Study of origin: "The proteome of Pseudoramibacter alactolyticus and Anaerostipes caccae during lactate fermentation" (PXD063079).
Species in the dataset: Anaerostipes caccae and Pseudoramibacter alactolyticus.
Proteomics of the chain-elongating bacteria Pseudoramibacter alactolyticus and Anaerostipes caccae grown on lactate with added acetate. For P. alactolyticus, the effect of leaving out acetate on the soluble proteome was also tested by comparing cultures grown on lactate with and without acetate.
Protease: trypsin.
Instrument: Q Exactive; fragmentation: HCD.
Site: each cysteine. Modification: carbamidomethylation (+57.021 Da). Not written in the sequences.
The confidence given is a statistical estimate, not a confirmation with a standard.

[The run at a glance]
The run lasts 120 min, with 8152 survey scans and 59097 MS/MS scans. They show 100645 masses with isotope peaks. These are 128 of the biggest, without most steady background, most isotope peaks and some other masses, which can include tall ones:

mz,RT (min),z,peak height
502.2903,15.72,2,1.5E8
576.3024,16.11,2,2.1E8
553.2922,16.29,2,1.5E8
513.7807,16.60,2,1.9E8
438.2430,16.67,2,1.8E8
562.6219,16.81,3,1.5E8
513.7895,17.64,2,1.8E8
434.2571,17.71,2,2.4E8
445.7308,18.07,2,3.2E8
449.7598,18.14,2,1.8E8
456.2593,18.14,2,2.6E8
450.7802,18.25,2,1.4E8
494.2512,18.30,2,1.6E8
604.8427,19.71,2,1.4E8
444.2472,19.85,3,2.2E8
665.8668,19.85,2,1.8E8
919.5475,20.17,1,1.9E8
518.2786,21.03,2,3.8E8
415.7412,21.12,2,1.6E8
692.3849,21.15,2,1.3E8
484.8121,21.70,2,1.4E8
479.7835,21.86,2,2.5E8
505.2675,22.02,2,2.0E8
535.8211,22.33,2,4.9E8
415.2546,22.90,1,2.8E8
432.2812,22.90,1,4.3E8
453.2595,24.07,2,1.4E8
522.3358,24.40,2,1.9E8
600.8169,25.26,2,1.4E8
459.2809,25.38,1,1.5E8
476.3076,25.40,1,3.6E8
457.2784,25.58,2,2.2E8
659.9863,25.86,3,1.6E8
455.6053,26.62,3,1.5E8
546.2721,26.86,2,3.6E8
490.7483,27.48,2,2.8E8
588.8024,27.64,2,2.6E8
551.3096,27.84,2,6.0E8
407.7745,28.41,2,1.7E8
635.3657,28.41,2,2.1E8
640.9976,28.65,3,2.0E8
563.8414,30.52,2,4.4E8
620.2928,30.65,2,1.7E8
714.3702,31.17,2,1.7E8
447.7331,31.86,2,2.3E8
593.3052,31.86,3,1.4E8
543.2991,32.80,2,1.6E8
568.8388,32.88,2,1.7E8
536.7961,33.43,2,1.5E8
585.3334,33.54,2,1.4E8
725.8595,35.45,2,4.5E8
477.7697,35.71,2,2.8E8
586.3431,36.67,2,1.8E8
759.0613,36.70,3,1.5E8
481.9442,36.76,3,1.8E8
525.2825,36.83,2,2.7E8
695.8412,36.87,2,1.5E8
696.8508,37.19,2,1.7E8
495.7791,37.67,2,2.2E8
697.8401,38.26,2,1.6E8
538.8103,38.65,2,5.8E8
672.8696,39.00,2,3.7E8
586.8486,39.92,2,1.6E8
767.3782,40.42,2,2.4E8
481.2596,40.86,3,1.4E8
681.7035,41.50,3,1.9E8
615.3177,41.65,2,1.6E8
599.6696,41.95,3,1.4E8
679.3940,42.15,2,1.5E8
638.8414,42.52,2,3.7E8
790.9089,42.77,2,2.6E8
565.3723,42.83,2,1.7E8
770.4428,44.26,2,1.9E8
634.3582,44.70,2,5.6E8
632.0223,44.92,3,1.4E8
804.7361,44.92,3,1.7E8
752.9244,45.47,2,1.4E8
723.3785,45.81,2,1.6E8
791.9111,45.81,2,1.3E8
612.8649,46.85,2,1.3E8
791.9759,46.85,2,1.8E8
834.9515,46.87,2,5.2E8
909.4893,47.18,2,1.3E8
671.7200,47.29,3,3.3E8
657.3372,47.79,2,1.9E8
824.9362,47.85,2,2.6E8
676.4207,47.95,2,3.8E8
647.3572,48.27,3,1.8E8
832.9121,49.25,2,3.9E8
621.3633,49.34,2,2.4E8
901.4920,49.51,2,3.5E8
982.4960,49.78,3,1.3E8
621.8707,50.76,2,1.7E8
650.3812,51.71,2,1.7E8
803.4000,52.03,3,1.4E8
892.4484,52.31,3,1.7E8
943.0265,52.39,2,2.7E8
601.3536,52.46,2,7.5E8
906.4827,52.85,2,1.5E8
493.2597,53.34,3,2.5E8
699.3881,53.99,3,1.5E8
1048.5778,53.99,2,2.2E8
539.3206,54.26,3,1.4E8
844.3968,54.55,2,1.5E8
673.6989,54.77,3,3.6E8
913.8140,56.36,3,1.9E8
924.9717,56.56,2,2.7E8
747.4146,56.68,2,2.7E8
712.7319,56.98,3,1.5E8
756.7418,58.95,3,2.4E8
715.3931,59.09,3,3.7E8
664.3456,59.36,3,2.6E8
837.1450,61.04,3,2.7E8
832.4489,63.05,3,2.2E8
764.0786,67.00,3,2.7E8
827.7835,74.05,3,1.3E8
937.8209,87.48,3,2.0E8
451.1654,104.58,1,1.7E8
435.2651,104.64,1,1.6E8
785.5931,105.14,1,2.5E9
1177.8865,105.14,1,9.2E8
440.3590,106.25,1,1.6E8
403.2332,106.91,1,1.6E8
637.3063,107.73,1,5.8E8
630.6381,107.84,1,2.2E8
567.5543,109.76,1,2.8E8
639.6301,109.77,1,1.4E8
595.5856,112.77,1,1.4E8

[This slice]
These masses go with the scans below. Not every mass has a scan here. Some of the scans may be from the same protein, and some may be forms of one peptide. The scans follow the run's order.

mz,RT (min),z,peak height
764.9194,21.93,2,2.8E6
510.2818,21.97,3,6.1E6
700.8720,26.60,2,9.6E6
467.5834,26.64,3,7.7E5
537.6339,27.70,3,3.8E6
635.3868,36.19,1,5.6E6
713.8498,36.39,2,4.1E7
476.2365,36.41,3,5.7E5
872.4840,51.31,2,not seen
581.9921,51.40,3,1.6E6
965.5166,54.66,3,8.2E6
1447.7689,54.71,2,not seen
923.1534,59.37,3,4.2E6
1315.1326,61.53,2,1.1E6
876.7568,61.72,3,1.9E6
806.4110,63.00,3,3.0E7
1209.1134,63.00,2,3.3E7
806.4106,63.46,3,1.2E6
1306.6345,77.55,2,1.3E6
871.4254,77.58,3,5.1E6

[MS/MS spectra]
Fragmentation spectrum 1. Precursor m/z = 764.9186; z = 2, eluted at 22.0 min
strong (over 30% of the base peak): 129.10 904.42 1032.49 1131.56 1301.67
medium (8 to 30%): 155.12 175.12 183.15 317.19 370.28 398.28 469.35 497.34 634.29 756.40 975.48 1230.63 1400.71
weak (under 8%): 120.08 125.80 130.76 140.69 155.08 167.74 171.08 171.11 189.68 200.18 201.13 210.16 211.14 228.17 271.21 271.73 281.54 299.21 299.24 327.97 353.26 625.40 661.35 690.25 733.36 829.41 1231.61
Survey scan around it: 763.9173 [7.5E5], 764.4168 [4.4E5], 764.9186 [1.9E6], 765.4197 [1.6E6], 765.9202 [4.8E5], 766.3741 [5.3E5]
First choice: KVAVVGAGNVAMDAAR (prob. 99%)
From: Glutamate synthase (NADPH), homotetrameric (gltA, B0MGB5, Anaerostipes caccae)
Explained peaks: 171.11 internal VA | 175.12 y1+ | 200.18 a2+ | 210.16 b2-H2O+ | 211.14 b2-NH3+ | 228.17 b2+ | 271.21 a3+ | 299.21 b3+ | 317.19 y3+ | 370.28 a4+ | 398.28 b4+ | 469.35 a5+ | 497.34 b5+ | 625.40 b7+ | 634.29 y6+ | 733.36 y7+ | 756.40 p-NH3++ | 829.41 y8-H2O+ | 904.42 y9+ | 975.48 y10+ | 1032.49 y11+ | 1131.56 y12+ | 1230.63 y13+ | 1301.67 y14+ | 1400.71 y15+

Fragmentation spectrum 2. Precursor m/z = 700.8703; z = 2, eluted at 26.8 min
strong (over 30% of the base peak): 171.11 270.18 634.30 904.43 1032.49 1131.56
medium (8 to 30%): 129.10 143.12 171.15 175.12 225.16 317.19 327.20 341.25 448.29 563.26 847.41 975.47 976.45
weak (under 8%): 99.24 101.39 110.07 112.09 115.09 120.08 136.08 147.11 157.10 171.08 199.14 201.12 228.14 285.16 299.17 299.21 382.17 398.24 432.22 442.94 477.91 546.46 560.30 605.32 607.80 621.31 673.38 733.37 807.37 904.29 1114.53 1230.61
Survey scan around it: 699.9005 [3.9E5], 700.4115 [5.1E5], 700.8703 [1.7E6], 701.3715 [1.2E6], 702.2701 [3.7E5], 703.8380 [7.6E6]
Compared with scan 1, this peptide measures about 128.10 Da lighter. The peaks in common include scan 1's y3+, y6+, y7+, y9+, y10+, y11+, y12+ and y13+. Shifted by that mass: scan 1's b3+ to 171.11 (b2+ here), b4+ to 270.18 (b3+ here).
First choice: VAVVGAGNVAMDAAR (prob. 99%)
From: Glutamate synthase (NADPH), homotetrameric (gltA, B0MGB5, Anaerostipes caccae)
Explained peaks: 112.09 Imm-R-NH3 | 129.10 internal VG-CO | 143.12 a2+ | 157.10 internal VG | 171.11 b2+ | 171.15 internal VV-CO | 175.12 y1+ | 199.14 internal VV | 228.14 internal VGA | 270.18 b3+ | 285.16 internal NVA | 317.19 y3+ | 327.20 internal AVVG | 432.22 y4+ | 563.26 y5+ | 634.30 y6+ | 733.37 y7+ | 847.41 y8+ | 904.43 y9+ | 975.47 y10+ | 1032.49 y11+ | 1114.53 y12-NH3+ | 1131.56 y12+ | 1230.61 y13+

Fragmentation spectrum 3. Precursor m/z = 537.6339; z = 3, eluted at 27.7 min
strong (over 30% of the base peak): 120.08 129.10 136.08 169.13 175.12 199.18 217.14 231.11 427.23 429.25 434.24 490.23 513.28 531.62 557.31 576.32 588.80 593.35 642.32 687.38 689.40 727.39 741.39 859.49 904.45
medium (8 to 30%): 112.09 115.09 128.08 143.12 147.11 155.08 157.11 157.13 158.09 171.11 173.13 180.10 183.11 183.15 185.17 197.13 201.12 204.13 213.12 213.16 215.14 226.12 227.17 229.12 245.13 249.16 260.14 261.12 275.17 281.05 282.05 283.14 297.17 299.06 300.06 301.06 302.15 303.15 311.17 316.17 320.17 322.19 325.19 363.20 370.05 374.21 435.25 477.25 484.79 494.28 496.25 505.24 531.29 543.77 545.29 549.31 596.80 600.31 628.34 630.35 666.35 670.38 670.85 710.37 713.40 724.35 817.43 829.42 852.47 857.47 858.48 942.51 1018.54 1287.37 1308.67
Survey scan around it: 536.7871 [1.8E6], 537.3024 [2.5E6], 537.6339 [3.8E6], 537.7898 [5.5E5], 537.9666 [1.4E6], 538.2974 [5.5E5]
First choice: RLGADEVYIVYRR via the M+1 peak (prob. 99%)
From: Glutamate synthase (NADPH), homotetrameric (gltA, B0MGB5, Anaerostipes caccae)
Explained peaks: 112.09 Imm-R-NH3 | 136.08 Imm-Y | 157.11 y1-H2O+ | 158.09 y1-NH3+ | 175.12 y1+ | 297.17 y4++ | 435.25 y6++ | 477.25 y3-NH3+ | 484.79 y7++ | 494.28 y3+ | 496.25 b5-NH3+ | 513.28 b5+ | 531.29 p-H2O+++ | 531.62 p-NH3+++ | 549.31 y8++ | 576.32 y4-NH3+ | 593.35 y4+ | 642.32 b6+ | 670.85 y11++ | 689.40 y5-NH3+ | 713.40 a7+ | 724.35 b7-NH3+ | 727.39 y12++ | 741.39 b7+ | 852.47 y6-NH3+ | 904.45 b8+

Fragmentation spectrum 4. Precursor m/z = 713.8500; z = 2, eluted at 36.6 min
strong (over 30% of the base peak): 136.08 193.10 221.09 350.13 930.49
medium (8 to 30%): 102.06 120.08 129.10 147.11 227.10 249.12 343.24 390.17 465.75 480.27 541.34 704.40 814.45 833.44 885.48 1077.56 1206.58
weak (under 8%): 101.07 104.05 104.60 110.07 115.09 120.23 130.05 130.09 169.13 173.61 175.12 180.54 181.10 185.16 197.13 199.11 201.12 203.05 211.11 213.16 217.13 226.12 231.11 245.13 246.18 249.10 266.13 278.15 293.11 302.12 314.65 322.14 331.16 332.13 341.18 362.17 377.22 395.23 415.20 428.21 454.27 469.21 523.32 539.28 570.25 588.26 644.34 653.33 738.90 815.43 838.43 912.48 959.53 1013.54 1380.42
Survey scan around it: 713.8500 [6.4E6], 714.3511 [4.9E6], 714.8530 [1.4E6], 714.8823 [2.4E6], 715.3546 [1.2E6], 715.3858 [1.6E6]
First choice: GYEFPEYPTPVK (prob. 99%)
From: Glutamate synthase (NADPH), homotetrameric (gltA, B0MGB5, Anaerostipes caccae)
Explained peaks: 102.06 Imm-E | 120.08 Imm-F | 129.10 y1-H2O+ | 130.09 y1-NH3+ | 136.08 Imm-Y | 147.11 y1+ | 169.13 internal PV-CO | 181.10 internal PT-H2O | 193.10 a2+ | 197.13 internal PV | 199.11 internal PT | 217.13 internal FP-CO | 221.09 b2+ | 227.10 internal PE | 245.13 internal FP | 246.18 y2+ | 293.11 internal YE | 322.14 a3+ | 332.13 b3-H2O+ | 343.24 y3+ | 350.13 b3+ | 362.17 internal YPT | 390.17 internal PEY | 395.23 internal PTPV | 465.75 y8++ | 523.32 y5-H2O+ | 539.28 y9++ | 541.34 y5+ | 588.26 internal PEYPT | 704.40 y6+ | 815.43 y7-H2O+ | 833.44 y7+ | 912.48 y8-H2O+ | 930.49 y8+ | 1077.56 y9+

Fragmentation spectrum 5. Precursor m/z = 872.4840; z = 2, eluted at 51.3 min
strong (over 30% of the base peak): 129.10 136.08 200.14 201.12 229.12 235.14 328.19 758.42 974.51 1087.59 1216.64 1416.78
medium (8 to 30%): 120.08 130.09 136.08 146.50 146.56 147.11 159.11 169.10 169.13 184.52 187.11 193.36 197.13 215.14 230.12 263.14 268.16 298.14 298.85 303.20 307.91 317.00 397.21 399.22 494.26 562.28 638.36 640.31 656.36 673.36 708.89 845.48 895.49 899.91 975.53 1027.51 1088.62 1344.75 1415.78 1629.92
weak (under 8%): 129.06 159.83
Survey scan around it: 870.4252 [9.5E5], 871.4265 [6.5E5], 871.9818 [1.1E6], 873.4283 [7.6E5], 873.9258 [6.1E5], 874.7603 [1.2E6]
First choice: DLVAKEIESVENLGVK via the M+1 peak (prob. 99%)
From: Glutamate synthase (NADPH), homotetrameric (gltA, B0MGB5, Anaerostipes caccae)
Explained peaks: 129.10 y1-H2O+ | 130.09 y1-NH3+ | 147.11 y1+ | 159.11 internal SV-CO | 169.10 internal SV-H2O | 187.11 internal SV | 200.14 internal AK | 201.12 a2+ | 229.12 b2+ | 303.20 y3+ | 328.19 b3+ | 399.22 b4+ | 638.36 b6-H2O+ | 656.36 b6+ | 845.48 y8+ | 974.51 y9+ | 1087.59 y10+ | 1216.64 y11+ | 1344.75 y12+ | 1415.78 y13+ | 1416.78 y13+ iso1

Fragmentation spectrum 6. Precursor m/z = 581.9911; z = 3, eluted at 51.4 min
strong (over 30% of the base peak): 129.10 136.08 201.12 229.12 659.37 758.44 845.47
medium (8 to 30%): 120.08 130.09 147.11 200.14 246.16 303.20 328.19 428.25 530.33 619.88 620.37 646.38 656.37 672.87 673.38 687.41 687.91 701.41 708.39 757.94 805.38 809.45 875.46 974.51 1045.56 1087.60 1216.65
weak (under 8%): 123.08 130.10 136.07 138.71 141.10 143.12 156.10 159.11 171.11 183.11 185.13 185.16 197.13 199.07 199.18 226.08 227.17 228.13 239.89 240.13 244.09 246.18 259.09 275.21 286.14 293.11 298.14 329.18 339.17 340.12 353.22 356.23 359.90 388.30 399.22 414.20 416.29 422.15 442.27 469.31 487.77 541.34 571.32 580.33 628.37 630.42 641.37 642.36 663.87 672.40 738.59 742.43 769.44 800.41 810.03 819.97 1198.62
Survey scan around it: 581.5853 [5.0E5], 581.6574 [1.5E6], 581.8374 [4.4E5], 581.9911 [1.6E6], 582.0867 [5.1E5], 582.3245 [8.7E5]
First choice: DLVAKEIESVENLGVK via the M+1 peak (prob. 99%)
From: Glutamate synthase (NADPH), homotetrameric (gltA, B0MGB5, Anaerostipes caccae)
Explained peaks: 129.10 y1-H2O+ | 130.09 y1-NH3+ | 143.12 internal VA-CO | 147.11 y1+ | 171.11 internal VA | 200.14 internal AK | 201.12 a2+ | 226.08 internal EN-H2O | 228.13 internal NL | 229.12 b2+ | 244.09 internal EN | 246.18 y2+ | 303.20 y3+ | 328.19 b3+ | 329.18 internal AKE | 399.22 b4+ | 414.20 internal ENLG | 416.29 y4+ | 428.25 internal VAKE | 442.27 internal AKEI | 487.77 y9++ | 530.33 y5+ | 628.37 a6+ | 641.37 y6-H2O+ | 656.37 b6+ | 659.37 y6+ | 663.87 y12-H2O++ | 672.87 y12++ | 673.38 y12++ iso1 | 708.39 y13++ | 757.94 y14++ | 758.44 y7+ | 769.44 b7+ | 845.47 y8+ | 974.51 y9+ | 1087.60 y10+ | 1198.62 y11-H2O+ | 1216.65 y11+

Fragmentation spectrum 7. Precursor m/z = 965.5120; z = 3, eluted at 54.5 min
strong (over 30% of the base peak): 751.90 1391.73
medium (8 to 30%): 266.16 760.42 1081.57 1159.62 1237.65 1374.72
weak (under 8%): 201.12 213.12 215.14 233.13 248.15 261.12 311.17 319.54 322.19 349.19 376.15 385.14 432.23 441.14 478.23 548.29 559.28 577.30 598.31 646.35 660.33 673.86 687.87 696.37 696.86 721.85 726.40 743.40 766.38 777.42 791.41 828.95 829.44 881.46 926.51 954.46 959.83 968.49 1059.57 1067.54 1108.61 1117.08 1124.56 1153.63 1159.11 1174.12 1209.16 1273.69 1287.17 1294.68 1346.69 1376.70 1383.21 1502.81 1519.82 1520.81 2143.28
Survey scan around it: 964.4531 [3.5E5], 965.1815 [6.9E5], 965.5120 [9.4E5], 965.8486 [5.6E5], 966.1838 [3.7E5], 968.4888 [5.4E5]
First choice: KGYEVTVFEALHKPGGVLSYGIPEFR via the M+1 peak (prob. 99%)
From: Glutamate synthase (NADPH), homotetrameric (gltA, B0MGB5, Anaerostipes caccae)
Explained peaks: 201.12 internal VT | 266.16 internal HK | 311.17 internal PGGV | 322.19 y2+ | 349.19 b3+ | 432.23 y7-H2O++ | 478.23 b4+ | 548.29 y4+ | 559.28 b5-H2O+ | 577.30 b5+ | 660.33 b6-H2O+ | 687.87 b12++ | 696.37 y13++ | 743.40 b13-NH3++ | 751.90 b13++ | 760.42 y14++ | 777.42 b7+ | 828.95 b15++ | 881.46 y7+ | 968.49 y8+ | 1081.57 y9+ | 1108.61 y20++ | 1117.08 b21++ | 1124.56 b10+ | 1159.11 y21++ | 1237.65 b11+ | 1294.68 y12+ | 1374.72 b12+ | 1383.21 y25++ | 1391.73 y13+ | 1502.81 b13+ | 1519.82 y14+

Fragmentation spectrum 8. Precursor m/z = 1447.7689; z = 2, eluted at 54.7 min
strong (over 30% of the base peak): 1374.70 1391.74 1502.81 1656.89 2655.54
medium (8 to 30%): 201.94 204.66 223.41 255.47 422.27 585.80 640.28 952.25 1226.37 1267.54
First choice: KGYEVTVFEALHKPGGVLSYGIPEFR via the M+1 peak (prob. 60%); or something else (prob. 40%)
From: Glutamate synthase (NADPH), homotetrameric (gltA, B0MGB5, Anaerostipes caccae), if the peptide is right
Explained peaks: 1374.70 b12+ | 1391.74 y13+ | 1502.81 b13+ | 1656.89 b15+

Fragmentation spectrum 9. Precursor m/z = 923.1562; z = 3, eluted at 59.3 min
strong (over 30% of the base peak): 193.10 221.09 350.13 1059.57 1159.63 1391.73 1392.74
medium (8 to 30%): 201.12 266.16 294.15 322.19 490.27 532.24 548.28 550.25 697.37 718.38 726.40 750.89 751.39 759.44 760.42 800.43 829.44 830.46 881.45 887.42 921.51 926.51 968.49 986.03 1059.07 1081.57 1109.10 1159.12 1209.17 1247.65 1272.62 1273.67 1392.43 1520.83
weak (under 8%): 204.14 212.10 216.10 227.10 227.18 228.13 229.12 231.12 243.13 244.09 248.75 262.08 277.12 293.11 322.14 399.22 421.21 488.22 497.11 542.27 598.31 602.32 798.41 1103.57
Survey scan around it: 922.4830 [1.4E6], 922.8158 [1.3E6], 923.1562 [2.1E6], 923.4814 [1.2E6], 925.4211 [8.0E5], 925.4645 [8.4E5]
First choice: GYEVTVFEALHKPGGVLSYGIPEFR via the M+2 peak (prob. 99%)
From: Glutamate synthase (NADPH), homotetrameric (gltA, B0MGB5, Anaerostipes caccae)
Explained peaks: 193.10 a2+ | 212.10 internal PGG | 221.09 b2+ | 322.14 a3+ | 322.19 y2+ | 350.13 b3+ | 421.21 internal LSYG | 532.24 b5-H2O+ | 548.28 y4+ | 550.25 b5+ | 718.38 y6+ | 760.42 y14++ | 881.45 y7+ | 968.49 y8+ | 1059.07 y19++ | 1059.57 y19++ iso1 | 1081.57 y9+ | 1159.12 y21++ | 1159.63 y21++ iso1 | 1391.73 y13+ | 1392.74 y13+ iso1

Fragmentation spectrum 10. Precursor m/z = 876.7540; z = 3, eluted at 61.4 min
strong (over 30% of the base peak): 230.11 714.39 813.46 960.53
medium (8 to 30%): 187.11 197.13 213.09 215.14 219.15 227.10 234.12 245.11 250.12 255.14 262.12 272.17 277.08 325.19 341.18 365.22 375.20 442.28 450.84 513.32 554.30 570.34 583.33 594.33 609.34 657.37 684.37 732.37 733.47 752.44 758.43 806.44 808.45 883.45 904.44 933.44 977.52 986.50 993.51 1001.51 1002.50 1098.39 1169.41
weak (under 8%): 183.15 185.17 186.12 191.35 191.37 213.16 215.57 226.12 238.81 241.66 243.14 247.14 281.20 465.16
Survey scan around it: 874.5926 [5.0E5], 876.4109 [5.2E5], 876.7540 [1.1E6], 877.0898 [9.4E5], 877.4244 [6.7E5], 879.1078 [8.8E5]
First choice: SVTIDELM(ox)EDGYEAVFVGSGAGLPR (prob. 90%)
From: Glutamate synthase (NADPH), homotetrameric (gltA, B0MGB5, Anaerostipes caccae)
Explained peaks: 187.11 b2+ | 255.14 y2-NH3+ | 272.17 y2+ | 442.28 y4+ | 465.16 internal EDGY | 513.32 y5+ | 570.34 y6+ | 657.37 y7+ | 714.39 y8+ | 813.46 y9+ | 960.53 y10+

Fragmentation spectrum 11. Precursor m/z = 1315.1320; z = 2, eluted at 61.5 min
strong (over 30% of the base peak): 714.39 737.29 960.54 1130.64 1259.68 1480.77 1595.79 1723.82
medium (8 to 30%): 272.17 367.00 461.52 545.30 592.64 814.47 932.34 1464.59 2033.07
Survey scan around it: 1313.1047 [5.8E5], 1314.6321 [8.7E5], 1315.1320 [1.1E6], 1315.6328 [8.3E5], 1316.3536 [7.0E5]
First choice: SVTIDELM(ox)EDGYEAVFVGSGAGLPR via the M+1 peak (prob. 90%)
From: Glutamate synthase (NADPH), homotetrameric (gltA, B0MGB5, Anaerostipes caccae)
Explained peaks: 272.17 y2+ | 714.39 y8+ | 960.54 y10+ | 1130.64 y12+ | 1259.68 y13+ | 1723.82 y17+

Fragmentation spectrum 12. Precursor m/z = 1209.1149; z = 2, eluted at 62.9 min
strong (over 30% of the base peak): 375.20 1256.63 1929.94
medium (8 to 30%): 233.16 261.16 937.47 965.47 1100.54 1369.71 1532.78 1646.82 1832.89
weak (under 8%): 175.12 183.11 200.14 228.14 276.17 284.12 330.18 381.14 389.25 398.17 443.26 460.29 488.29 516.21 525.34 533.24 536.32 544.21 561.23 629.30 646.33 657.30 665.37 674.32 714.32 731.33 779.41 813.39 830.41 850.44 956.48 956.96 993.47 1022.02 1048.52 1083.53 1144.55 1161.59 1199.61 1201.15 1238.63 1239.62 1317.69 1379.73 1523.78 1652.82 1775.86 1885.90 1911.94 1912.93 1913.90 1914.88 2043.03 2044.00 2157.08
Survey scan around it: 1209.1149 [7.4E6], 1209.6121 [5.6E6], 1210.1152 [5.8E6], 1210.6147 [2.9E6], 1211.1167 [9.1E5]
First choice: FLNIPGENYLGVYSANEFLTR (prob. 99%)
From: Glutamate synthase (NADPH), homotetrameric (gltA, B0MGB5, Anaerostipes caccae)
Explained peaks: 175.12 y1+ | 200.14 internal LN-CO | 228.14 internal LN | 233.16 a2+ | 261.16 b2+ | 276.17 y2+ | 284.12 internal PGE | 375.20 b3+ | 389.25 y3+ | 398.17 internal PGEN | 460.29 a4+ | 488.29 b4+ | 536.32 y4+ | 561.23 internal PGENY | 665.37 y5+ | 674.32 internal PGENYL | 779.41 y6+ | 850.44 y7+ | 937.47 y8+ | 956.48 y17-H2O++ | 956.96 y17-NH3++ | 965.47 y17++ | 1022.02 y18++ | 1048.52 b9+ | 1100.54 y9+ | 1161.59 b10+ | 1199.61 y10+ | 1238.63 y11-H2O+ | 1256.63 y11+ | 1317.69 b12+ | 1369.71 y12+ | 1532.78 y13+ | 1646.82 y14+ | 1775.86 y15+ | 1832.89 y16+ | 1911.94 y17-H2O+ | 1912.93 y17-NH3+ | 1929.94 y17+ | 2043.03 y18+ | 2157.08 y19+

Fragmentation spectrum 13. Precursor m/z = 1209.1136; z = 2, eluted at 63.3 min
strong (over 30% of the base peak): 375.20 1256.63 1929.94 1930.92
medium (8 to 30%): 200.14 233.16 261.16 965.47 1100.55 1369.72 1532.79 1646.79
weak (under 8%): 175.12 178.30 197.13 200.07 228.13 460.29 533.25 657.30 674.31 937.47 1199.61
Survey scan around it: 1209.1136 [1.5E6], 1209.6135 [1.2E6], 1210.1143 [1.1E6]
The same precursor as scan 12 and at about the same time. The peaks in common include that scan's y9+, y10+, y11+, y12+, y13+, y14+, y17+ and y17++.
First choice: FLNIPGENYLGVYSANEFLTR (prob. 99%)
From: Glutamate synthase (NADPH), homotetrameric (gltA, B0MGB5, Anaerostipes caccae)
Explained peaks: 175.12 y1+ | 200.14 internal LN-CO | 228.13 internal LN | 233.16 a2+ | 261.16 b2+ | 375.20 b3+ | 674.31 internal PGENYL | 937.47 y8+ | 965.47 y17++ | 1100.55 y9+ | 1199.61 y10+ | 1256.63 y11+ | 1369.72 y12+ | 1532.79 y13+ | 1646.79 y14+ | 1929.94 y17+

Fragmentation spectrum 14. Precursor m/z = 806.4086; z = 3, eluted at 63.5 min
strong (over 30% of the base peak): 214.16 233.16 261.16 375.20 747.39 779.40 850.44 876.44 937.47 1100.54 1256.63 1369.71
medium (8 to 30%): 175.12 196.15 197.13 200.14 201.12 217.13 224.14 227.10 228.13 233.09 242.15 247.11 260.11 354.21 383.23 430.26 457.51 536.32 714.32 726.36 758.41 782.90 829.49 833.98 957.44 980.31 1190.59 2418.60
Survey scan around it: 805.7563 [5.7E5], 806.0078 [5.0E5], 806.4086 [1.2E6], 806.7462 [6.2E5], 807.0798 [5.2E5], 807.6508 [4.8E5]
Same neutral mass as scan 13, at another charge and at about the same time. Shared peaks include that scan's b2+, b3+, y1+, y8+, y9+, y11+ and y12+.
First choice: FLNIPGENYLGVYSANEFLTR (prob. 99%)
From: Glutamate synthase (NADPH), homotetrameric (gltA, B0MGB5, Anaerostipes caccae)
Explained peaks: 175.12 y1+ | 200.14 internal LN-CO | 228.13 internal LN | 233.16 a2+ | 261.16 b2+ | 375.20 b3+ | 536.32 y4+ | 779.40 y6+ | 850.44 y7+ | 937.47 y8+ | 1100.54 y9+ | 1256.63 y11+ | 1369.71 y12+

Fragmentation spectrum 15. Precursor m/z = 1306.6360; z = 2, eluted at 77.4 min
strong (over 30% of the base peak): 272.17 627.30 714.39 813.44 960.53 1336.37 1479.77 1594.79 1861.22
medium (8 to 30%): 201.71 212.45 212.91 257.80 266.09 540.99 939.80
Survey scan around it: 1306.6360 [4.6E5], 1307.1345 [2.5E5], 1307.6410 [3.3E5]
Relative to scan 10, the neutral mass is about 15.98 Da lighter. Recurring here: that scan's y2+, y8+ and y10+.
First choice: SVTIDELMEDGYEAVFVGSGAGLPR (prob. 60%); or something else (prob. 40%)
From: Glutamate synthase (NADPH), homotetrameric (gltA, B0MGB5, Anaerostipes caccae), if the peptide is right
Explained peaks: 272.17 y2+ | 627.30 b6-H2O+ | 714.39 y8+ | 960.53 y10+ | 1479.77 y15+ | 1594.79 y16+

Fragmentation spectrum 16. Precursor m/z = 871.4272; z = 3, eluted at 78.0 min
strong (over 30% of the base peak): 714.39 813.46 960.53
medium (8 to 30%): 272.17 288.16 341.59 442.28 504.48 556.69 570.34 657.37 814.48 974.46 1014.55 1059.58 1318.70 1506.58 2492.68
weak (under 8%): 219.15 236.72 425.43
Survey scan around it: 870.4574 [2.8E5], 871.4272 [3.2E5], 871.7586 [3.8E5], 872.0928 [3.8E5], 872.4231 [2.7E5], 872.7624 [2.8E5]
Relative to scan 10, this peptide measures about 15.98 Da lighter. Shared peaks include scan 10's y2+, y4+, y6+, y7+, y8+, y9+ and y10+.
First choice: SVTIDELMEDGYEAVFVGSGAGLPR (prob. 90%)
From: Glutamate synthase (NADPH), homotetrameric (gltA, B0MGB5, Anaerostipes caccae)
Explained peaks: 272.17 y2+ | 288.16 b3+ | 442.28 y4+ | 570.34 y6+ | 657.37 y7+ | 714.39 y8+ | 813.46 y9+ | 960.53 y10+

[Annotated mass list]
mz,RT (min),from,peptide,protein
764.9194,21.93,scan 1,KVAVVGAGNVAMDAAR,gltA
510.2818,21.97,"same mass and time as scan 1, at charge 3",KVAVVGAGNVAMDAAR,gltA
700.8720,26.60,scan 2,VAVVGAGNVAMDAAR,gltA
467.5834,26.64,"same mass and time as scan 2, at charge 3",VAVVGAGNVAMDAAR,gltA
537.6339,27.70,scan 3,RLGADEVYIVYRR via the M+1 peak,gltA
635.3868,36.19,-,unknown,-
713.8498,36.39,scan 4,GYEFPEYPTPVK,gltA
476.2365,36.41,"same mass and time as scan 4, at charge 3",GYEFPEYPTPVK,gltA
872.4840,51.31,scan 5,DLVAKEIESVENLGVK via the M+1 peak,gltA
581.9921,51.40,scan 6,DLVAKEIESVENLGVK via the M+1 peak,gltA
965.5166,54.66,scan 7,KGYEVTVFEALHKPGGVLSYGIPEFR via the M+1 peak,gltA
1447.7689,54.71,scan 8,KGYEVTVFEALHKPGGVLSYGIPEFR via the M+1 peak (uncertain),"gltA, if the peptide is right"
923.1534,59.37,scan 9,GYEVTVFEALHKPGGVLSYGIPEFR via the M+2 peak,gltA
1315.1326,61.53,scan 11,SVTIDELM(ox)EDGYEAVFVGSGAGLPR via the M+1 peak,gltA
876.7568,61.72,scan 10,SVTIDELM(ox)EDGYEAVFVGSGAGLPR,gltA
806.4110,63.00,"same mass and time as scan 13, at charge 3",FLNIPGENYLGVYSANEFLTR,gltA
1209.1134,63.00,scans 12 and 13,FLNIPGENYLGVYSANEFLTR,gltA
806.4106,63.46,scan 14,FLNIPGENYLGVYSANEFLTR,gltA
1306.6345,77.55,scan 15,SVTIDELMEDGYEAVFVGSGAGLPR (uncertain),"gltA, if the peptide is right"
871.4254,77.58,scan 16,SVTIDELMEDGYEAVFVGSGAGLPR,gltA

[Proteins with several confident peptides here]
- Scans 1, 2, 3, 4, 5, 6, 7, 9, 10, 11, 12, 13, 14 and 16: 9 peptides of Glutamate synthase (NADPH), homotetrameric (gltA, B0MGB5, Anaerostipes caccae). These scans cover residues 162-187, 191-206, 216-261, 267-278, 282-297 and 301-313 of its 462 residues. Scans 8 and 15 may belong here too.